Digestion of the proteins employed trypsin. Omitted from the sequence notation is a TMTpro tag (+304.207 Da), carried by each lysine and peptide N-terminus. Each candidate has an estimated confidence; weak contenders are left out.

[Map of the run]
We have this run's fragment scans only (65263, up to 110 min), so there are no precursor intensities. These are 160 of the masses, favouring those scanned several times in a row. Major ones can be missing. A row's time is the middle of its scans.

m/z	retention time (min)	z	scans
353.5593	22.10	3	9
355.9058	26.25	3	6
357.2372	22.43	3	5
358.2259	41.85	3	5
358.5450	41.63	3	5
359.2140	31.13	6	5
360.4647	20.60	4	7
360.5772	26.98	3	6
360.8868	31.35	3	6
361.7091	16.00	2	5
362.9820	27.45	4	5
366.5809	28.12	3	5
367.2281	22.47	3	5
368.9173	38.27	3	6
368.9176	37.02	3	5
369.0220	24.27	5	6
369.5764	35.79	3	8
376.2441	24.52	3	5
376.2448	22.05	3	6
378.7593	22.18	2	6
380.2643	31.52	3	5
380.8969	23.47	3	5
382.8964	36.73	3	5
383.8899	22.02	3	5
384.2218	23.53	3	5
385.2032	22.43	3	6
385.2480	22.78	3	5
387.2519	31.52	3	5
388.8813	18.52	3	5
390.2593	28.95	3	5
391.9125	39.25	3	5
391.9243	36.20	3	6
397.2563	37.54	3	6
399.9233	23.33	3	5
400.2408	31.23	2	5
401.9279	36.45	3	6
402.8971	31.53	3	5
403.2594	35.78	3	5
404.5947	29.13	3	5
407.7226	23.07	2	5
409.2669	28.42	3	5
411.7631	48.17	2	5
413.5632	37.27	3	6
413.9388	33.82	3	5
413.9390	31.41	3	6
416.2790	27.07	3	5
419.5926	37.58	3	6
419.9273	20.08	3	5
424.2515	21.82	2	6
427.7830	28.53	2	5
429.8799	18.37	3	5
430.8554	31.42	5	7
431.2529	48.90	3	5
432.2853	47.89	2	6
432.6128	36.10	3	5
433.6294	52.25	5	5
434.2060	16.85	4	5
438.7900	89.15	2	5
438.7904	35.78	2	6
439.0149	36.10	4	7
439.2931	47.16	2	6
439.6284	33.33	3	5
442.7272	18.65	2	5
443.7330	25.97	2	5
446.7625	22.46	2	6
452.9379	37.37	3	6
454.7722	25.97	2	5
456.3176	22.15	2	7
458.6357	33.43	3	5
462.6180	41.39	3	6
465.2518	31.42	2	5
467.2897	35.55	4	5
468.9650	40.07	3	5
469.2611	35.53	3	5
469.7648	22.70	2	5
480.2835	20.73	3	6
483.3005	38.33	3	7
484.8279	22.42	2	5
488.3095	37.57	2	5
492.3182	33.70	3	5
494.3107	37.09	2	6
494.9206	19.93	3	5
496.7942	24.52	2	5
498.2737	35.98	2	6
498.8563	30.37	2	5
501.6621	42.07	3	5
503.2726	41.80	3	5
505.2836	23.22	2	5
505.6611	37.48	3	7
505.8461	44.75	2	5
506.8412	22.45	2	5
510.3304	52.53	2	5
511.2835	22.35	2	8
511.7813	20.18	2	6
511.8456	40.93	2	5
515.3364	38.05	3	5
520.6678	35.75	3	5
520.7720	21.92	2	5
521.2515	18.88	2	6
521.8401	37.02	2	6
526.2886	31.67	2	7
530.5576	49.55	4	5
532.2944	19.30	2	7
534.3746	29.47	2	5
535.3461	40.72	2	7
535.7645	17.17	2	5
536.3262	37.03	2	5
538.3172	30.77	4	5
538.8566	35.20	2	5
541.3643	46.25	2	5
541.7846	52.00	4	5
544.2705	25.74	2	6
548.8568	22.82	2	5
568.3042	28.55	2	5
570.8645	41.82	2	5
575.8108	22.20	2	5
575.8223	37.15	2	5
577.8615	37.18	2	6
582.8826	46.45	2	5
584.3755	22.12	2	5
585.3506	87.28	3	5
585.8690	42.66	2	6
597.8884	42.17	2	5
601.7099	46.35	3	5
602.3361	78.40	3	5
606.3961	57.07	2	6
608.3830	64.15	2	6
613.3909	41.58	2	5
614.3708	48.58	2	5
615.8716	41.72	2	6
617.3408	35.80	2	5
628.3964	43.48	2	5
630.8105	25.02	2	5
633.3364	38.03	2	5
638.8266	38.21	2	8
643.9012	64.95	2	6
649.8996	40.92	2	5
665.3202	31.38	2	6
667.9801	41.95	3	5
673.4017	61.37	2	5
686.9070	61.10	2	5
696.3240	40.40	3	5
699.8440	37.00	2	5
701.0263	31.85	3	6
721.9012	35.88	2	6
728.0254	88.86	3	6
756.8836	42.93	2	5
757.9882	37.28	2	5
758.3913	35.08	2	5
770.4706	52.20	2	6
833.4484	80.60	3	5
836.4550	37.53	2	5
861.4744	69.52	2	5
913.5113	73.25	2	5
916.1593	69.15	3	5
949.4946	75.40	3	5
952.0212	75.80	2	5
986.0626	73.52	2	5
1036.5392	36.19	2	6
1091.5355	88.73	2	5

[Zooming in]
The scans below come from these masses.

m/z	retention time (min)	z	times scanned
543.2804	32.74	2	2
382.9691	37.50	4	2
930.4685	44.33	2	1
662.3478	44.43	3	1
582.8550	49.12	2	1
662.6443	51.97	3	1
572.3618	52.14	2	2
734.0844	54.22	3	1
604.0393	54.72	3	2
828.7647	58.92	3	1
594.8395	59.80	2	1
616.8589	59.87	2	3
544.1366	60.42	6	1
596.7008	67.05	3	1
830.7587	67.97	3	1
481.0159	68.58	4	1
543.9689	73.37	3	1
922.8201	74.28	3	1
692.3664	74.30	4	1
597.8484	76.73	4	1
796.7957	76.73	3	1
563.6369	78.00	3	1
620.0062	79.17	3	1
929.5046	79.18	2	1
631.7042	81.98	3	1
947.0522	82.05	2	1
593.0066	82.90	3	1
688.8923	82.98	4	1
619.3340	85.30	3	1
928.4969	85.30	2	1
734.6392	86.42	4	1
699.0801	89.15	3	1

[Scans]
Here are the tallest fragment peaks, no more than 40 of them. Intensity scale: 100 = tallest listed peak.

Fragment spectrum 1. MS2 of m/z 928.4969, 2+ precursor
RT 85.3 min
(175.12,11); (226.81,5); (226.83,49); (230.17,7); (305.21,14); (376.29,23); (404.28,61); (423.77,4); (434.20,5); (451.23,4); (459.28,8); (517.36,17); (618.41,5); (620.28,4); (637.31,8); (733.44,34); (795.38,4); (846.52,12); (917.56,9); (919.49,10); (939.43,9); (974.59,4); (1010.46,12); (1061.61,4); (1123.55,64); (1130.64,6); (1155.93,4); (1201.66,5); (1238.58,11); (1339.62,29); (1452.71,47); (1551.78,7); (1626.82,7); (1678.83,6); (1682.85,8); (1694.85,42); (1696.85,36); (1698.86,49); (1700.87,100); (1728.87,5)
Labelled peaks: 175.12 is y1 +R; 451.23 is y3 +FE; 637.31 is y4 +W; 795.38 is y6 +SA; 939.43 is y8 +GS; 1010.46 is y9 +A; 1123.55 is y10 +I; 1238.58 is y11 +D; 1339.62 is y12 +T; 1452.71 is y13 +I; 404.28 is b1 +V; 517.36 is b2 +I; 618.41 is b3 +T; 733.44 is b4 +D; 846.52 is b5 +I; 917.56 is b6 +A; 974.59 is b7 +G; 1061.61 is b8 +S; 434.20 is y3-17; 620.28 is y4-17; 1130.64 is b9-18; 1201.66 is b10-18; 376.29 is a1; 919.49 is precursor-18^2+; 305.21 is intact tag
Proposed peptide: VITDIAGSSAWFER [almost certain]

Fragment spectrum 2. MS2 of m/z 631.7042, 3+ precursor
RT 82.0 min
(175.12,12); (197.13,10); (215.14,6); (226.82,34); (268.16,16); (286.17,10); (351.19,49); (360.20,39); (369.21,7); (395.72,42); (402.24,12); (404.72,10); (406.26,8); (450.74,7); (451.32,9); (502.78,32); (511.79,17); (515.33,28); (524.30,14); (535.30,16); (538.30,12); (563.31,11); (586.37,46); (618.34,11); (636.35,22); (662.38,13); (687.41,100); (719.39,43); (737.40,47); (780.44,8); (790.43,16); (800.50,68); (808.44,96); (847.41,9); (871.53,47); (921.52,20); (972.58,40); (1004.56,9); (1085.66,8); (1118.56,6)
Labelled peaks: 175.12 is y1 +R; 402.24 is y3 +QV; 515.33 is y4 +L; 586.37 is y5 +A; 687.41 is y6 +T; 800.50 is y7 +I; 871.53 is y8 +A; 972.58 is y9 +T; 1085.66 is y10 +L; 406.26 is b1 +T; 535.30 is b2 +E; 636.35 is b3 +T; 737.40 is b4 +T; 808.44 is b5 +A; 921.52 is b6 +L; 618.34 is b3-18; 719.39 is b4-18; 790.43 is b5-18; 1004.56 is b7-18; 780.44 is a5; 197.13 is int. LT-18; 215.14 is int. LT; 268.16 is int. TAL-18; 286.17 is int. TAL
Proposed peptide: TETTALTAITALQVR [almost certain]

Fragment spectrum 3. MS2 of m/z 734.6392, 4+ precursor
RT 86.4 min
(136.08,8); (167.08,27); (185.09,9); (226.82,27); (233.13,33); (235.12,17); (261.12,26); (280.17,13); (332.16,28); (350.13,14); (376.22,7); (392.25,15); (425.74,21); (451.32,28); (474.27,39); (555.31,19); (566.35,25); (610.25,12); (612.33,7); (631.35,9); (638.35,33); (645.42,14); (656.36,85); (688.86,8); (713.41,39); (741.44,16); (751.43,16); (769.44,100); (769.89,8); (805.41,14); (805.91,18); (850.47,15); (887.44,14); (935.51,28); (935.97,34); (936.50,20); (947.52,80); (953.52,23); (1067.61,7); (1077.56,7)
Labelled peaks: 451.32 is y1 +K; 566.35 is y2 +D; 713.41 is y3 +F; 850.47 is y4 +H; 425.74 is y4^2+; 947.52 is y5 +P; 474.27 is y5^2+; 769.89 is y10^2+; 805.41 is y11^2+ +A; 392.25 is b1 +S; 555.31 is b2 +Y; 656.36 is b3 +T; 769.44 is b4 +L; 953.52 is b6 +PS; 638.35 is b3-18; 751.43 is b4-18; 935.51 is b6-18; 741.44 is a4; 167.08 is int. PS-18; 185.09 is int. PS; 233.13 is int. PY-28; 235.12 is int. PH; 261.12 is int. PY; 332.16 is int. PYA; 350.13 is int. AYD; 610.25 is int. PYAYD; 136.08 is imm. Y; 805.91 is y11^2+ 13C
Proposed peptide: SYTLPSLPYAYDALEPHFDK [almost certain]

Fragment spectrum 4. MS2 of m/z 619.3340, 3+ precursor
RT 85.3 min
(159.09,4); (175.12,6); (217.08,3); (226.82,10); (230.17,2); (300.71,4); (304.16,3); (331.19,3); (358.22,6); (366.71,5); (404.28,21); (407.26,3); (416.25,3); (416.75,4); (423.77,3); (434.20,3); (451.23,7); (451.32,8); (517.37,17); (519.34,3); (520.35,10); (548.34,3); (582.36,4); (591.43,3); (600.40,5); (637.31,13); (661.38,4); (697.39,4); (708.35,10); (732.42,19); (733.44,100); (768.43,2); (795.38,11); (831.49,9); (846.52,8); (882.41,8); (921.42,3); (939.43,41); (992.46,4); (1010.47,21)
Same neutral mass as scan 1, at another charge and at about the same time. Shared peaks include scan 1's b4, b5, y1, y3, y4, y6, y8 and y9.
Labelled peaks: 175.12 is y1 +R; 304.16 is y2 +E; 451.23 is y3 +F; 637.31 is y4 +W; 708.35 is y5 +A; 795.38 is y6 +S; 882.41 is y7 +S; 939.43 is y8 +G; 1010.47 is y9 +A; 404.28 is b1 +V; 517.37 is b2 +I; 733.44 is b4 +TD; 846.52 is b5 +I; 434.20 is y3-17; 921.42 is y8-18; 992.46 is y9-18; 600.40 is b3-18; 217.08 is int. TD; 159.09 is imm. W
Proposed peptide: VITDIAGSSAWFER [almost certain]

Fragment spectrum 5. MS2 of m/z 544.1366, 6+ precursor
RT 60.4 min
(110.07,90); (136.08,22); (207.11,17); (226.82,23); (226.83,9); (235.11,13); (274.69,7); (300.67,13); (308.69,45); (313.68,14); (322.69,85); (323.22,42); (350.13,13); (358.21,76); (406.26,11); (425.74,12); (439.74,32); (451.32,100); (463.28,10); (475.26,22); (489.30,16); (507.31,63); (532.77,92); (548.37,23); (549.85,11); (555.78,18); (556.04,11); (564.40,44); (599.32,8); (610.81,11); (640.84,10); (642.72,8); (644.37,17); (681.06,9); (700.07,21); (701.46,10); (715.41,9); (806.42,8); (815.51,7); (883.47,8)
Labelled peaks: no assignments
Proposed peptide: no peptide assigned

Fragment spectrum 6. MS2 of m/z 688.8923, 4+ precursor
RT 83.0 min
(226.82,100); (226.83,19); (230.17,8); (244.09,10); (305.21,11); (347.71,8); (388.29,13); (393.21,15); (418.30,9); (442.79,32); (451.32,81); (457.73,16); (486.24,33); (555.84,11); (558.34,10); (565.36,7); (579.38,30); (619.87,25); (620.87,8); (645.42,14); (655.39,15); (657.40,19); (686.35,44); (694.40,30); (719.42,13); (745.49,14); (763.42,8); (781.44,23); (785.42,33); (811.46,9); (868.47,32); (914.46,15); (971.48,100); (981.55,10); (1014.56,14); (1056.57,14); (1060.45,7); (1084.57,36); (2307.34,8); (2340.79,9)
Labelled peaks: 558.34 is y5; 657.40 is y6 +V; 1014.56 is y9 +EDI; 442.79 is b2^2+ +FK; 555.84 is b4^2+ +PE; 619.87 is b5^2+ +Q; 655.39 is b6^2+ +A; 719.42 is b7^2+ +Q; 811.46 is b9-18^2+; 305.21 is intact tag
Proposed peptide: FKPEQAQTTVEDIVVQVGR [highly likely]

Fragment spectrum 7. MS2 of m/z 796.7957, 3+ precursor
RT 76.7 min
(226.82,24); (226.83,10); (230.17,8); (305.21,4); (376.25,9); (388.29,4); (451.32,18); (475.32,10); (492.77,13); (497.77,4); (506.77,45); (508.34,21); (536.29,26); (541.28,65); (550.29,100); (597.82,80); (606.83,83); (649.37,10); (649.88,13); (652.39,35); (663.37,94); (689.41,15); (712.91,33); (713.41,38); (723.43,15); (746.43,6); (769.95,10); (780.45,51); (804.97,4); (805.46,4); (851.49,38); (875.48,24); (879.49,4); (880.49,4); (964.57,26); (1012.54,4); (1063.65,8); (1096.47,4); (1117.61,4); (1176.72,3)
Labelled peaks: 451.32 is y1 +K; 508.34 is y2 +G; 652.39 is y4 +GS; 723.43 is y5 +A; 780.45 is y6 +G; 851.49 is y7 +A; 964.57 is y8 +L; 1063.65 is y9 +V; 1176.72 is y10 +L; 376.25 is b1 +A; 475.32 is b2 +V; 689.41 is b4 +VN(deam); 746.43 is b5 +G; 875.48 is b6 +E; 1012.54 is b7 +H; 506.77 is b7^2+; 550.29 is b8^2+ +S; 606.83 is b9^2+ +L; 663.37 is b10^2+ +L; 712.91 is b11^2+ +V; 804.97 is b13^2+ +LA; 497.77 is b7-18^2+; 541.28 is b8-18^2+; 597.82 is b9-18^2+; 305.21 is intact tag; 713.41 is b11^2+ 13C; 805.46 is b13^2+ 13C
Proposed peptide: AVVN(deam)GEHSLLVLAGAGSGK [almost certain]

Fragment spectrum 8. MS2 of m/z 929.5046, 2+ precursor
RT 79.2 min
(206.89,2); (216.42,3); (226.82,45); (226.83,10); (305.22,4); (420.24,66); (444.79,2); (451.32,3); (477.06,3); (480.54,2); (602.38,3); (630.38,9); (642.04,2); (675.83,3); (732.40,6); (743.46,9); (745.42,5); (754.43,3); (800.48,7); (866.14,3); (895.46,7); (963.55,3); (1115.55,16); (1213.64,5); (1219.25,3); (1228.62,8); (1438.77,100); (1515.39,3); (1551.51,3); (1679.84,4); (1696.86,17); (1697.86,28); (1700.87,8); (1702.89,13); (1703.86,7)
Labelled peaks: 732.40 is y7; 895.46 is y8 +Y; 1115.55 is y10 +GY; 1228.62 is y11 +L; 1438.77 is y13 +PL; 420.24 is b1 +D; 630.38 is b3 +PL; 743.46 is b4 +L; 800.48 is b5 +G; 963.55 is b6 +Y; 1213.64 is b8 +YS; 602.38 is a3; 305.22 is intact tag
Proposed peptide: DPLLGYYSIAAQSR [almost certain]

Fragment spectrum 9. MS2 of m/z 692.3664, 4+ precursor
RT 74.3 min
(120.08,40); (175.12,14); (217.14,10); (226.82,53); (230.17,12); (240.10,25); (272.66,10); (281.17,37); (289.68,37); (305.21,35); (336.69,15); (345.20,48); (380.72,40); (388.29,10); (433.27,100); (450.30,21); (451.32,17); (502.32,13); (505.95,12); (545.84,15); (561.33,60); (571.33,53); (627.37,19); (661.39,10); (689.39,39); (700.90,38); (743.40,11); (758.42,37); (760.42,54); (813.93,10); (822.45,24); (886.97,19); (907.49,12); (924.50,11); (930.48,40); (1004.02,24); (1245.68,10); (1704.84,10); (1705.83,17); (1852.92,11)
Labelled peaks: 175.12 is y1 +R; 571.33 is y4 +PWL; 502.32 is y5^2+ +K; 545.84 is y6^2+ +S; 627.37 is y7^2+ +Y; 700.90 is y8^2+ +F; 758.42 is y9^2+ +D; 505.95 is y9^3+; 822.45 is y10^2+ +Q; 886.97 is y11^2+ +E; 930.48 is y12^2+ +S; 1004.02 is y13^2+ +F; 433.27 is b1 +Q; 561.33 is b2 +Q; 689.39 is b3 +Q; 760.42 is b4 +A; 907.49 is b5 +F; 813.93 is y10-17^2+; 743.40 is b4-17; 661.39 is a3; 120.08 is imm. F; 305.21 is intact tag
Proposed peptide: QQQAFSEQDFYSKPWLR [almost certain]

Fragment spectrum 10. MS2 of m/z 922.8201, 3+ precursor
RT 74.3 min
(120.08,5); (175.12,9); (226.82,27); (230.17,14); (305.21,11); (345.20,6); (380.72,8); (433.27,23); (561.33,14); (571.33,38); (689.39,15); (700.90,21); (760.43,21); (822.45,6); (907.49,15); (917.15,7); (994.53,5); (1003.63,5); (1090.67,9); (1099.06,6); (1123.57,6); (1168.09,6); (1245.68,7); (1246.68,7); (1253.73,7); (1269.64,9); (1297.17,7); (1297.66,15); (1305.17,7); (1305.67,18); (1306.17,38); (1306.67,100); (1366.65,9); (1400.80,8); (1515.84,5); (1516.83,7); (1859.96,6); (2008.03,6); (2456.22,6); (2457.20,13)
The same neutral mass as scan 9, at another charge and at about the same time. Recurring here: scan 9's b2, b3, b4, b5, y1, y4, y8^2+ and y10^2+.
Labelled peaks: 175.12 is y1 +R; 571.33 is y4 +PWL; 1003.63 is y5 +K; 1090.67 is y6 +S; 1253.73 is y7 +Y; 1400.80 is y8 +F; 700.90 is y8^2+; 1515.84 is y9 +D; 822.45 is y10^2+ +Q; 1859.96 is y12 +SE; 433.27 is b1 +Q; 561.33 is b2 +Q; 689.39 is b3 +Q; 760.43 is b4 +A; 907.49 is b5 +F; 994.53 is b6 +S; 1123.57 is b7 +E; 1366.65 is b9 +QD; 917.15 is precursor-17^3+; 120.08 is imm. F; 305.21 is intact tag; 1516.83 is y9 13C
Proposed peptide: QQQAFSEQDFYSKPWLR [almost certain]

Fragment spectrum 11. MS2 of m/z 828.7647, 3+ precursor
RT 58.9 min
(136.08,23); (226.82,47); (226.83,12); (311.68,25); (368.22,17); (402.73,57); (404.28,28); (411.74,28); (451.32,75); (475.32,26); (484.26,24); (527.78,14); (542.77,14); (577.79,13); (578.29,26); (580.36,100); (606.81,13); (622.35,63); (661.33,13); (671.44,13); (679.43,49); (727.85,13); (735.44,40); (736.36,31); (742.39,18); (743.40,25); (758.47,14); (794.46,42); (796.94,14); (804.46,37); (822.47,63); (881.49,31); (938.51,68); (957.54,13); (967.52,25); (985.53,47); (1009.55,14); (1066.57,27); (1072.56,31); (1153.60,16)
Labelled peaks: 451.32 is y1 +K; 580.36 is y2 +E; 679.43 is y3 +V; 794.46 is y4 +D; 881.49 is y5 +S; 938.51 is y6 +G; 1009.55 is y7 +A; 1066.57 is y8 +G; 1153.60 is y9 +S; 404.28 is b1 +V; 475.32 is b2 +A; 622.35 is b3 +M(ox); 735.44 is b4 +L; 822.47 is b5 +S; 985.53 is b6 +Y; 1072.56 is b7 +S; 671.44 is b4-64; 758.47 is b5-64; 804.46 is b5-18; 967.52 is b6-18; 957.54 is a6; 136.08 is imm. Y
Proposed peptide: VAM(ox)LSYSTGTSGAGSDVEK [almost certain]

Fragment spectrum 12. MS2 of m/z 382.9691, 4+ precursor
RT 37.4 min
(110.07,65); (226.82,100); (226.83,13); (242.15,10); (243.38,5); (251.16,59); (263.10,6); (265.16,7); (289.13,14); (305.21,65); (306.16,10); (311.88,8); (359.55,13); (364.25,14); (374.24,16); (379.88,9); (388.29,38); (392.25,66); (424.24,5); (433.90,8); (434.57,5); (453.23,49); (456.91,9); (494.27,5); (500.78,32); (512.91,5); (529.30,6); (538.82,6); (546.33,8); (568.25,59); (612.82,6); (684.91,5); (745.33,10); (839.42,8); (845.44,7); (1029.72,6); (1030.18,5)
Labelled peaks: 306.16 is y2 +MR; 453.23 is y3 +F; 568.25 is y4 +D; 500.78 is y5^2+ +K; 379.88 is y6^3+ +H; 392.25 is b1 +S; 529.30 is b2 +H; 265.16 is b2^2+; 538.82 is b4^2+ +KD; 359.55 is b4^3+; 289.13 is y2-17; 364.25 is a1; 263.10 is int. DF; 110.07 is imm. H; 305.21 is intact tag
Proposed peptide: SHKDFMR [almost certain]

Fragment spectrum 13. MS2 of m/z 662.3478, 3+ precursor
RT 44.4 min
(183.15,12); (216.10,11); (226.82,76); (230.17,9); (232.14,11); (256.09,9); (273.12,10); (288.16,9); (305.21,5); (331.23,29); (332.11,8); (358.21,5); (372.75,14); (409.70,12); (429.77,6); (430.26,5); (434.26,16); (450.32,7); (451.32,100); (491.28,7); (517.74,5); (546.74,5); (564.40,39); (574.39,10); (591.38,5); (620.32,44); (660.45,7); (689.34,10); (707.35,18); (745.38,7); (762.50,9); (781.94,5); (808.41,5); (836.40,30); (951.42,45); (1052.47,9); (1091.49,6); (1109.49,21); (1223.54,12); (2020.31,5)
Labelled peaks: 451.32 is y1 +K; 564.40 is y2 +I; 331.23 is y3^2+ +P; 762.50 is y4 +T; 434.26 is b1 +E; 491.28 is b2 +G; 620.32 is b3 +E; 707.35 is b4 +S; 836.40 is b5 +E; 951.42 is b6 +D; 1052.47 is b7 +T; 1109.49 is b8 +G; 1223.54 is b9 +N; 372.75 is y4-18^2+; 429.77 is y5-18^2+; 430.26 is y5-17^2+; 689.34 is b4-18; 1091.49 is b8-18; 216.10 is int. NT; 273.12 is int. TGN; 332.11 is int. SED; 305.21 is intact tag
Proposed peptide: EGESEDTGNTPIK [almost certain]

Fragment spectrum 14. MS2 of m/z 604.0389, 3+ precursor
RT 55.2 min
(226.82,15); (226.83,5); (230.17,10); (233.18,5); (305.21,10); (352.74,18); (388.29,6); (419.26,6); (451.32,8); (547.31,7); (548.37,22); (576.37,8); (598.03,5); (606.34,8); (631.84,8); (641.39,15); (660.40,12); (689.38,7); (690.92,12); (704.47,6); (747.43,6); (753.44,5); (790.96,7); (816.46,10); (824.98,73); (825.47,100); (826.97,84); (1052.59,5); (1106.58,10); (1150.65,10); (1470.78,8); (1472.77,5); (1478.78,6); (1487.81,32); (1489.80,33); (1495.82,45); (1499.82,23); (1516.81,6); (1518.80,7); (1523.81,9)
Labelled peaks: 660.40 is y10^2+; 606.34 is b3 +SVD; 641.39 is b7^2+; 690.92 is b8^2+ +V; 598.03 is precursor-18^3+; 305.21 is intact tag
Proposed peptide: SVDKATAVIAAR [highly likely]
Probably co-isolated: NQLSLMDRPK (3+), giving 451.32 is y1; 548.37 is y2; 704.47 is y3; 747.43 is b4; 1106.58 is b7; 1150.65 is y7

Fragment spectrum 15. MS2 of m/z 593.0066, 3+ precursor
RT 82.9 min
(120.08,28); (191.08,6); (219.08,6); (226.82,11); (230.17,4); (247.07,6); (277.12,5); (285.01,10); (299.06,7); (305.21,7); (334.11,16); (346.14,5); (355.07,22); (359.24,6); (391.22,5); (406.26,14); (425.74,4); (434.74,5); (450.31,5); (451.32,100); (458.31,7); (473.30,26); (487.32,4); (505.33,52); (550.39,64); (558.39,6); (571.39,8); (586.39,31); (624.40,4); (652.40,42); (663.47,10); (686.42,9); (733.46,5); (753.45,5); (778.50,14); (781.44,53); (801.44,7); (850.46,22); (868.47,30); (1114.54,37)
Labelled peaks: 451.32 is y1 +K; 550.39 is y2 +V; 663.47 is y3 +L; 778.50 is y4 +D; 406.26 is b1 +T; 505.33 is b2 +V; 652.40 is b3 +F; 781.44 is b4 +E; 868.47 is b5 +S; 1114.54 is b7 +MD; 487.32 is b2-18; 850.46 is b5-18; 624.40 is a3; 753.45 is a4; 191.08 is int. SM-28; 219.08 is int. SM; 247.07 is int. MD; 277.12 is int. FE; 334.11 is int. SMD; 120.08 is imm. F; 305.21 is intact tag
Proposed peptide: TVFESMDLVK [almost certain]

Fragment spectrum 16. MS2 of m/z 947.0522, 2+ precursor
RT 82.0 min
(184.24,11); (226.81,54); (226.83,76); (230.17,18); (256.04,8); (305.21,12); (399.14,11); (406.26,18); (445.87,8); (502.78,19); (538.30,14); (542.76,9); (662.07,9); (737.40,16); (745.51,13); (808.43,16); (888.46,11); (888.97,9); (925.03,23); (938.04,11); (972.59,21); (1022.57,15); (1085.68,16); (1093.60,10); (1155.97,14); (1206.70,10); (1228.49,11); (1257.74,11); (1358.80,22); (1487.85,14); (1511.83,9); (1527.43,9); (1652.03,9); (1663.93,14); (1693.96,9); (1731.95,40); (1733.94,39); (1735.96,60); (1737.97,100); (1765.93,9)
The same neutral mass as scan 2, at another charge and at about the same time. The peaks in common include scan 2's b1, b4, b5, y9 and y10.
Labelled peaks: 972.59 is y9; 1085.68 is y10 +L; 1257.74 is y12 +TA; 1358.80 is y13 +T; 1487.85 is y14 +E; 406.26 is b1 +T; 737.40 is b4 +ETT; 808.43 is b5 +A; 1022.57 is b7 +LT; 1093.60 is b8 +A; 1206.70 is b9 +I; 938.04 is precursor-18^2+; 305.21 is intact tag
Proposed peptide: TETTALTAITALQVR [almost certain]

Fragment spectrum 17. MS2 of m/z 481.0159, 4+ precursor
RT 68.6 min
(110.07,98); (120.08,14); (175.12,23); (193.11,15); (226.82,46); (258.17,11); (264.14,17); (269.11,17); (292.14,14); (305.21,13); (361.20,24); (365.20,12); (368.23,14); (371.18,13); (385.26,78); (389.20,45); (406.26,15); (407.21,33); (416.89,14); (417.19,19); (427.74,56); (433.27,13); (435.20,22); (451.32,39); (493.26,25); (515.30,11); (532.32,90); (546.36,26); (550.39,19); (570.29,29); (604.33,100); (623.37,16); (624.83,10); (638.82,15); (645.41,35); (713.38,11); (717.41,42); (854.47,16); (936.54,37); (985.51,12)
Labelled peaks: 175.12 is y1 +R; 385.26 is y3 +PI; 532.32 is y4 +F; 645.41 is y5 +I; 936.54 is y8 +PGH; 604.33 is b3 +PSD; 717.41 is b4 +I; 854.47 is b5 +H; 427.74 is b5^2+; 985.51 is b6 +M; 493.26 is b6^2+; 570.29 is b8^2+ +PG; 638.82 is b9^2+ +H; 368.23 is y3-17; 515.30 is y4-17; 269.11 is int. HM; 292.14 is int. PGH; 110.07 is imm. H; 120.08 is imm. F; 305.21 is intact tag
Proposed peptide: PSDIHMPGHIFPIR [almost certain]

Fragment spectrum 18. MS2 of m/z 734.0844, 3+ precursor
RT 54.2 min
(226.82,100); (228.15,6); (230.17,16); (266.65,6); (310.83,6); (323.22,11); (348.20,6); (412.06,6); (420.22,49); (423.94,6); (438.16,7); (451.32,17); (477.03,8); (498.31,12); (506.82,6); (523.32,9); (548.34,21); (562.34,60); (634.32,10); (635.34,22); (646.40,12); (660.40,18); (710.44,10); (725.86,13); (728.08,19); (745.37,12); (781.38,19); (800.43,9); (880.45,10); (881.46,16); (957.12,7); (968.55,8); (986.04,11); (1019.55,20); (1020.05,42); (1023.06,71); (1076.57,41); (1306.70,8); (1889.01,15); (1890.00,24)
Labelled peaks: 420.22 is y4; 634.32 is y6 +VD; 781.38 is y7 +F; 880.45 is y8 +V; 1076.57 is y10 +PV; 498.31 is b4^2+; 562.34 is b5^2+ +Q; 660.40 is b7^2+ +PV; 728.08 is precursor-17^3+; 881.46 is y8 13C
Proposed peptide: GKSNQPVVFVDSTGR isolated at M+1 [highly likely]

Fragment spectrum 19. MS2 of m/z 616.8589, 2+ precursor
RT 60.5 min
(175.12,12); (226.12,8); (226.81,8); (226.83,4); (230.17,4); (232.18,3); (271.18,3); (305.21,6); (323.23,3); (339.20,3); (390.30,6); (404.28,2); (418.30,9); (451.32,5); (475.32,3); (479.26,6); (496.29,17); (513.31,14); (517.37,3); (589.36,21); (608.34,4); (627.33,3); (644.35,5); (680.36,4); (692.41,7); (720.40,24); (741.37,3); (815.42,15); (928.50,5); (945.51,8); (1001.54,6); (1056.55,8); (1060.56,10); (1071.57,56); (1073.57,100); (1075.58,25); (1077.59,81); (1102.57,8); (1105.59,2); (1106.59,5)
Labelled peaks: 175.12 is y1 +R; 513.31 is y4 +PQI; 644.35 is y5 +M; 815.42 is y7 +GN; 418.30 is b1 +L; 475.32 is b2 +G; 589.36 is b3 +N; 720.40 is b4 +M; 945.51 is b6 +PQ; 271.18 is y2-17; 496.29 is y4-17; 627.33 is y5-17; 741.37 is y6-17; 928.50 is b6-17; 390.30 is a1; 692.41 is a4; 608.34 is precursor-17^2+; 339.20 is int. PQI; 305.21 is intact tag
Proposed peptide: LGNMPQIR [almost certain]

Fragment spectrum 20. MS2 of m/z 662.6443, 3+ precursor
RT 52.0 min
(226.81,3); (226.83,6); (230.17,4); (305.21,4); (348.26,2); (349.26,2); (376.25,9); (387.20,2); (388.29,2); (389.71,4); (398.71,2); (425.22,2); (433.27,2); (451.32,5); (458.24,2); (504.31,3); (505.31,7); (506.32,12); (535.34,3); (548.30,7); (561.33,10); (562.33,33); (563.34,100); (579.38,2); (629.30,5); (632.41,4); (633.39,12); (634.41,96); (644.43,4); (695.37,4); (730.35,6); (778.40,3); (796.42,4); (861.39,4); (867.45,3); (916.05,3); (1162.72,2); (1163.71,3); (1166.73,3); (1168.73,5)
Labelled peaks: 387.20 is y3 +PDR; 458.24 is y4 +A; 629.30 is y6 +GN; 730.35 is y7 +T; 861.39 is y8 +M; 433.27 is b1 +Q; 548.30 is b2 +D; 695.37 is b3 +F; 796.42 is b4 +T; 867.45 is b5 +A; 778.40 is b4-18; 305.21 is intact tag
Proposed peptide: QDFTAEEMTGNAPDR [highly likely]

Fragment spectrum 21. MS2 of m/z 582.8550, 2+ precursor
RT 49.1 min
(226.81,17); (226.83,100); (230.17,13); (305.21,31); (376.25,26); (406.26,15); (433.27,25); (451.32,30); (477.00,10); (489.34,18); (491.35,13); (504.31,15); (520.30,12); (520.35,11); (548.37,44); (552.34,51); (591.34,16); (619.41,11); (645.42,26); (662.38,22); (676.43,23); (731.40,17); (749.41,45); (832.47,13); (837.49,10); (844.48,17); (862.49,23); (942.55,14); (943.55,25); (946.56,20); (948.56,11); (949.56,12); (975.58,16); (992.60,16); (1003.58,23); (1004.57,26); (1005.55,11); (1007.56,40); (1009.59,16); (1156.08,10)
Labelled peaks: no assignments
Proposed peptide: no peptide assigned

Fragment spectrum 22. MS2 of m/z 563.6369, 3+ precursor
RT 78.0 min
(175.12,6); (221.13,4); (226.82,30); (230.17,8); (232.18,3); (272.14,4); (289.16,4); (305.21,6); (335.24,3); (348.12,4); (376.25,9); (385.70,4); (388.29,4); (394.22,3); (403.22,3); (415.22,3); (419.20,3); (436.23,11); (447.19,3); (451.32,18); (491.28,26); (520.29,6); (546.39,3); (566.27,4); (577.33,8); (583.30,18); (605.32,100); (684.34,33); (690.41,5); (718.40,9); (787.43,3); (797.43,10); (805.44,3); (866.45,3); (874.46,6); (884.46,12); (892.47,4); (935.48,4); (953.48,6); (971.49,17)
Labelled peaks: 175.12 is y1 +R; 289.16 is y2 +N; 436.23 is y3 +F; 583.30 is y4 +F; 684.34 is y5 +T; 797.43 is y6 +L; 884.46 is y7 +S; 971.49 is y8 +S; 376.25 is b1 +A; 491.28 is b2 +D; 605.32 is b3 +N; 718.40 is b4 +I; 805.44 is b5 +S; 892.47 is b6 +S; 272.14 is y2-17; 419.20 is y3-17; 566.27 is y4-17; 866.45 is y7-18; 953.48 is y8-18; 787.43 is b5-18; 874.46 is b6-18; 577.33 is a3; 690.41 is a4; 305.21 is intact tag
Proposed peptide: ADNISSLTFFNR [almost certain]

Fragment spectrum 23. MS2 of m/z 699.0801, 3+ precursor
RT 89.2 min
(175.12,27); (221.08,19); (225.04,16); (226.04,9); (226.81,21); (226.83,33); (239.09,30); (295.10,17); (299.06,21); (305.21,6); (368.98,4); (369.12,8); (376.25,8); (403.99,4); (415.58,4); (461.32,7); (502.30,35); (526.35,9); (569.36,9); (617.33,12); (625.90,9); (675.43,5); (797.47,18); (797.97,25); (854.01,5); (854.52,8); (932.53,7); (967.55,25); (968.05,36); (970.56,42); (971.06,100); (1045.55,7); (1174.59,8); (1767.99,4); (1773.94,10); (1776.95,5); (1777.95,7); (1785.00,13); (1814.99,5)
Labelled peaks: 175.12 is y1 +R; 502.30 is y4 +LVN(deam); 617.33 is y5 +D; 1045.55 is y9; 1174.59 is y10 +E; 376.25 is b1 +A; 461.32 is b3^2+ +KL; 569.36 is b5^2+ +ES; 625.90 is b6^2+ +L; 675.43 is b7^2+ +V; 797.47 is b9^2+ +ED; 854.01 is b10^2+ +L; 305.21 is intact tag; 797.97 is b9^2+ 13C; 854.52 is b10^2+ 13C
Proposed peptide: AKLESLVEDLVN(deam)R [highly likely]

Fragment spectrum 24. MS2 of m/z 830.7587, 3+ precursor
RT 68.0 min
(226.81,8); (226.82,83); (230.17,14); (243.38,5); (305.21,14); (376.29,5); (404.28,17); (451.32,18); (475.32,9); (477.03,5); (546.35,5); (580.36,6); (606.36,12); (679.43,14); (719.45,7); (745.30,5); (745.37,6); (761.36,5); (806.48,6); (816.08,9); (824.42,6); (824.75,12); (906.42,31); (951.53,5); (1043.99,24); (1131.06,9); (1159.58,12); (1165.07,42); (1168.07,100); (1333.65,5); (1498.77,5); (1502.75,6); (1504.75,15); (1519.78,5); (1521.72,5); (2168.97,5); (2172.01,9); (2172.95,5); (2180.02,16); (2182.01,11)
Relative to scan 11, this peptide measures about 5.98 Da heavier. The peaks in common include scan 11's b1, b2, y1, y2 and y3.
Labelled peaks: 451.32 is y1 +K; 580.36 is y2 +E; 679.43 is y3 +V; 1333.65 is y11; 1521.72 is y13 +ST; 761.36 is y13^2+; 1043.99 is y18^2+; 404.28 is b1 +V; 475.32 is b2 +A; 606.36 is b3 +M; 719.45 is b4 +L; 806.48 is b5 +S; 951.53 is b6-18; 376.29 is a1; 824.75 is precursor-18^3+; 305.21 is intact tag
Proposed peptide: VAMLSYSTGTSGAGSDVEK plus a sodium ion in place of a proton (+21.982 Da), site not determined [highly likely]

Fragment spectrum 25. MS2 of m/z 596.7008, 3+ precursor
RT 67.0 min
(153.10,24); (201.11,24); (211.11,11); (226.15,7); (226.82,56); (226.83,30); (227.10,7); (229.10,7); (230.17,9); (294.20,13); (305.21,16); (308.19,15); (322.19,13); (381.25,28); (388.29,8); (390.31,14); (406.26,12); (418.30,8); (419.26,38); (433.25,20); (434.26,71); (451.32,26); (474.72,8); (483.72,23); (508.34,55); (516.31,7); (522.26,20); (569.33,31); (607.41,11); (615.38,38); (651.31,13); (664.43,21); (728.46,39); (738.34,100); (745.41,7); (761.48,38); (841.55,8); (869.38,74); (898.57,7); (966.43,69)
Labelled peaks: 451.32 is y1 +K; 508.34 is y2 +G; 607.41 is y3 +V; 664.43 is y4 +G; 761.48 is y5 +P; 381.25 is y5^2+; 419.26 is b1 +N; 516.31 is b2 +P; 615.38 is b3 +V; 728.46 is b4 +L; 841.55 is b5 +I; 898.57 is b6 +G; 305.21 is intact tag
Proposed peptide: NPVLIGEPGVGK [almost certain]

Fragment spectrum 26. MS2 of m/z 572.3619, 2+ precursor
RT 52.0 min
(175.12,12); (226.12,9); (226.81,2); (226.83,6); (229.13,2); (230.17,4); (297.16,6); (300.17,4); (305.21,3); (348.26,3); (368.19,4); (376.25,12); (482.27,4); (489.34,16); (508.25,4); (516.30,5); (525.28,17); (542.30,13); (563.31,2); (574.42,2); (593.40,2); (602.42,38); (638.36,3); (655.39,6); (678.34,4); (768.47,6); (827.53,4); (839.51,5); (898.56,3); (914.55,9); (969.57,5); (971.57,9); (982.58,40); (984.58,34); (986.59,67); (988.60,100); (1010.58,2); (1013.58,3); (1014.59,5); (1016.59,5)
Labelled peaks: 175.12 is y1 +R; 542.30 is y5; 655.39 is y6 +L; 768.47 is y7 +I; 376.25 is b1 +A; 489.34 is b2 +I; 602.42 is b3 +L; 827.53 is b5 +PQ; 898.56 is b6 +A; 229.13 is y2-17; 300.17 is y3-17; 525.28 is y5-17; 638.36 is y6-17; 348.26 is a1; 574.42 is a3; 297.16 is int. PQA; 368.19 is int. PQAA; 305.21 is intact tag
Proposed peptide: AILPQAAR [almost certain]

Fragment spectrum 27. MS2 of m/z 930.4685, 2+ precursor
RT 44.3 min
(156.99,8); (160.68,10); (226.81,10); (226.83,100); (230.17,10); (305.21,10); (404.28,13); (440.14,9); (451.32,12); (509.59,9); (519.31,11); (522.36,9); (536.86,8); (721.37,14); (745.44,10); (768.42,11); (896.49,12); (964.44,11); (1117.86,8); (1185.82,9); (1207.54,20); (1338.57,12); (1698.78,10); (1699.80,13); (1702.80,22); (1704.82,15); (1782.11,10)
Labelled peaks: 451.32 is y1 +K; 522.36 is y2 +A; 768.42 is y4 +DM; 896.49 is y5 +Q; 404.28 is b1 +V; 519.31 is b2 +D; 721.37 is b4 +SD; 964.44 is b6 +QD; 1207.54 is b8 +QD; 1338.57 is b9 +M; 305.21 is intact tag
Proposed peptide: VDSDQDQDMAK [almost certain]

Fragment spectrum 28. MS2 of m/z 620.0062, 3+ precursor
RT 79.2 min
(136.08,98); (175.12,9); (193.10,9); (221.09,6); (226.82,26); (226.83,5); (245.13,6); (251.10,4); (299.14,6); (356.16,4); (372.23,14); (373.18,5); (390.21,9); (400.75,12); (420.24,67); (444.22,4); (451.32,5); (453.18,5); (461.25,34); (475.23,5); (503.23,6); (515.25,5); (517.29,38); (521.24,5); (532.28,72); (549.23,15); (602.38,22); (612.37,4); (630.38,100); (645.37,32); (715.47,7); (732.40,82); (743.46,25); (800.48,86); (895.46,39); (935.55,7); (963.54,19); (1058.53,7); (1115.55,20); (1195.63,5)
The same neutral mass as scan 8, in a different charge state and at about the same time. Shared peaks include scan 8's b1, b3, b4, b5, b6, y7, y8 and y10.
Labelled peaks: 175.12 is y1 +R; 390.21 is y3 +QS; 461.25 is y4 +A; 532.28 is y5 +A; 645.37 is y6 +I; 732.40 is y7 +S; 895.46 is y8 +Y; 1058.53 is y9 +Y; 1115.55 is y10 +G; 420.24 is b1 +D; 517.29 is b2 +P; 630.38 is b3 +L; 743.46 is b4 +L; 800.48 is b5 +G; 963.54 is b6 +Y; 245.13 is y2-17; 373.18 is y3-17; 444.22 is y4-17; 515.25 is y5-17; 612.37 is b3-18; 1195.63 is b8-18; 602.38 is a3; 715.47 is a4; 935.55 is a6; 193.10 is int. GY-28; 221.09 is int. GY; 251.10 is int. YS; 136.08 is imm. Y
Proposed peptide: DPLLGYYSIAAQSR [almost certain]

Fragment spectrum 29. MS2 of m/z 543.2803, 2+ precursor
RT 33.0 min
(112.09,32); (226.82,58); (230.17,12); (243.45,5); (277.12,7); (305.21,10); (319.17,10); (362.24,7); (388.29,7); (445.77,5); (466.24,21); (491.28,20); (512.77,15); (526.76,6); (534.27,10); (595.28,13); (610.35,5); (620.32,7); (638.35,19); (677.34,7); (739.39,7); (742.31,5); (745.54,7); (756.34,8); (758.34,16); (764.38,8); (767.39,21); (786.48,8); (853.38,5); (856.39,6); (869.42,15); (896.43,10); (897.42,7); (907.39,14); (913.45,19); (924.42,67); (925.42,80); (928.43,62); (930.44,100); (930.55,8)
Labelled peaks: 466.24 is y4; 595.28 is y5 +E; 362.24 is b1 +G; 491.28 is b2 +Q(deam); 620.32 is b3 +E; 677.34 is b4 +G; 764.38 is b5 +S; 534.27 is precursor-18^2+; 112.09 is imm. R-17; 305.21 is intact tag
Proposed peptide: GQ(deam)EGSFR [more likely than not]

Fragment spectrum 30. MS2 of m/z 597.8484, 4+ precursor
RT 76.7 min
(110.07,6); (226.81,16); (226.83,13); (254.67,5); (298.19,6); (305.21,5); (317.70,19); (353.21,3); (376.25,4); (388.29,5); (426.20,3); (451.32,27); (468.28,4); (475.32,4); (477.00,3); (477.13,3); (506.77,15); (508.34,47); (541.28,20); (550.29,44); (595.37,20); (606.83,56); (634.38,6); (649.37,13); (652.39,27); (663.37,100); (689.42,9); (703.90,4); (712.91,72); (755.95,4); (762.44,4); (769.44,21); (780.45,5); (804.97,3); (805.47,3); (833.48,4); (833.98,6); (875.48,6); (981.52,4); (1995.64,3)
Same neutral mass as scan 7, at another charge and at about the same time. The peaks in common include scan 7's b9^2+, b10^2+, b11^2+, b13^2+, y1, y2, y4 and y6.
Labelled peaks: 451.32 is y1 +K; 508.34 is y2 +G; 254.67 is y2^2+; 595.37 is y3 +S; 298.19 is y3^2+; 652.39 is y4 +G; 780.45 is y6 +GA; 376.25 is b1 +A; 475.32 is b2 +V; 689.42 is b4 +VN(deam); 875.48 is b6 +GE; 506.77 is b7^2+ +H; 550.29 is b8^2+ +S; 606.83 is b9^2+ +L; 663.37 is b10^2+ +L; 712.91 is b11^2+ +V; 769.44 is b12^2+ +L; 804.97 is b13^2+ +A; 833.48 is b14^2+ +G; 634.38 is y4-18; 317.70 is y4-18^2+; 353.21 is y5-18^2+; 762.44 is y6-18; 541.28 is b8-18^2+; 703.90 is b11-18^2+; 110.07 is imm. H; 305.21 is intact tag; 805.47 is b13^2+ 13C; 833.98 is b14^2+ 13C
Proposed peptide: AVVN(deam)GEHSLLVLAGAGSGK [almost certain]

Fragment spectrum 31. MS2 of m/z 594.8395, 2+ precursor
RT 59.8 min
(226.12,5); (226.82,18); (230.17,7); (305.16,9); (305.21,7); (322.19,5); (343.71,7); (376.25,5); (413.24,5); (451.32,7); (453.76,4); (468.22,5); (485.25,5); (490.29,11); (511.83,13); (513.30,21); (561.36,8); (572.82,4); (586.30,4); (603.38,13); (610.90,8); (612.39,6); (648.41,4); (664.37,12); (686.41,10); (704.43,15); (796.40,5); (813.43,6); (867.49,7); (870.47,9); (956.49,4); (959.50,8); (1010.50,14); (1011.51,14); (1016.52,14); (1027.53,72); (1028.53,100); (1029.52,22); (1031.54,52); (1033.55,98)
Labelled peaks: 322.19 is y2 +FR; 485.25 is y3 +Y; 586.30 is y4 +T; 813.43 is y6 +NL; 376.25 is b1 +A; 490.29 is b2 +N; 603.38 is b3 +L; 704.43 is b4 +T; 867.49 is b5 +Y; 305.16 is y2-17; 468.22 is y3-17; 796.40 is y6-17; 686.41 is b4-18; 305.21 is intact tag
Proposed peptide: ANLTYFR [almost certain]

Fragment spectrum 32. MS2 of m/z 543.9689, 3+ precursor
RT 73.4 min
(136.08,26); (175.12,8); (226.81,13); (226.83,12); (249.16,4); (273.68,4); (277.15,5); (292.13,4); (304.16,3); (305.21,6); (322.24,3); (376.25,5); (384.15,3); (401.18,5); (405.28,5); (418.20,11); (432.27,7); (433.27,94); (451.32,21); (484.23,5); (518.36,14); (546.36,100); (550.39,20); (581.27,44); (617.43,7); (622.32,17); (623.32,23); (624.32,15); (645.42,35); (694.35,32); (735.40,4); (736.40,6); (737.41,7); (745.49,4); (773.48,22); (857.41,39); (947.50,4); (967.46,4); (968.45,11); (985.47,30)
Labelled peaks: 175.12 is y1 +R; 304.16 is y2 +E; 418.20 is y3 +N; 581.27 is y4 +Y; 694.35 is y5 +L; 857.41 is y6 +Y; 985.47 is y7 +Q; 433.27 is b1 +Q; 546.36 is b2 +L; 645.42 is b3 +V; 773.48 is b4 +Q; 401.18 is y3-17; 967.46 is y7-18; 968.45 is y7-17; 484.23 is y7-18^2+; 405.28 is a1; 518.36 is a2; 617.43 is a3; 745.49 is a4; 249.16 is int. YL-28; 277.15 is int. YL; 292.13 is int. QY; 136.08 is imm. Y; 305.21 is intact tag
Proposed peptide: QLVQYLYNER [almost certain]

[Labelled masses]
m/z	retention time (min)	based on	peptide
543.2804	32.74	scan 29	GQ(deam)EGSFR (uncertain)
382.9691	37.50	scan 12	SHKDFMR
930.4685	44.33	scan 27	VDSDQDQDMAK
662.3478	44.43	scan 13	EGESEDTGNTPIK
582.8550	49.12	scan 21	unassigned
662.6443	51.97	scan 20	QDFTAEEMTGNAPDR
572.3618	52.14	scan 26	AILPQAAR
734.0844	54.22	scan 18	GKSNQPVVFVDSTGR isolated at M+1
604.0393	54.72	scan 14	SVDKATAVIAAR
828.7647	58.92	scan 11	VAM(ox)LSYSTGTSGAGSDVEK
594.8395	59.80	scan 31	ANLTYFR
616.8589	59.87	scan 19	LGNMPQIR
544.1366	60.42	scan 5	unassigned
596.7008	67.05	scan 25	NPVLIGEPGVGK
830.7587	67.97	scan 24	VAMLSYSTGTSGAGSDVEK with a sodium ion in place of a proton (+21.982 Da) (unlocalised)
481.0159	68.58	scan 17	PSDIHMPGHIFPIR
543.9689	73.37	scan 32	QLVQYLYNER
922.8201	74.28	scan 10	QQQAFSEQDFYSKPWLR
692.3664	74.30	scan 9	QQQAFSEQDFYSKPWLR
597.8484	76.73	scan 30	AVVN(deam)GEHSLLVLAGAGSGK
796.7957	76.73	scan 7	AVVN(deam)GEHSLLVLAGAGSGK
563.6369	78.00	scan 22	ADNISSLTFFNR
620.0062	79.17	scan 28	DPLLGYYSIAAQSR
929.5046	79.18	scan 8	DPLLGYYSIAAQSR
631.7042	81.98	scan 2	TETTALTAITALQVR
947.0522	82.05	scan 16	TETTALTAITALQVR
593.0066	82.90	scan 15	TVFESMDLVK
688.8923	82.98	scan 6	FKPEQAQTTVEDIVVQVGR
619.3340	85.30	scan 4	VITDIAGSSAWFER
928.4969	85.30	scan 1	VITDIAGSSAWFER
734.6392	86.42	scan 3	SYTLPSLPYAYDALEPHFDK
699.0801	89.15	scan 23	AKLESLVEDLVN(deam)R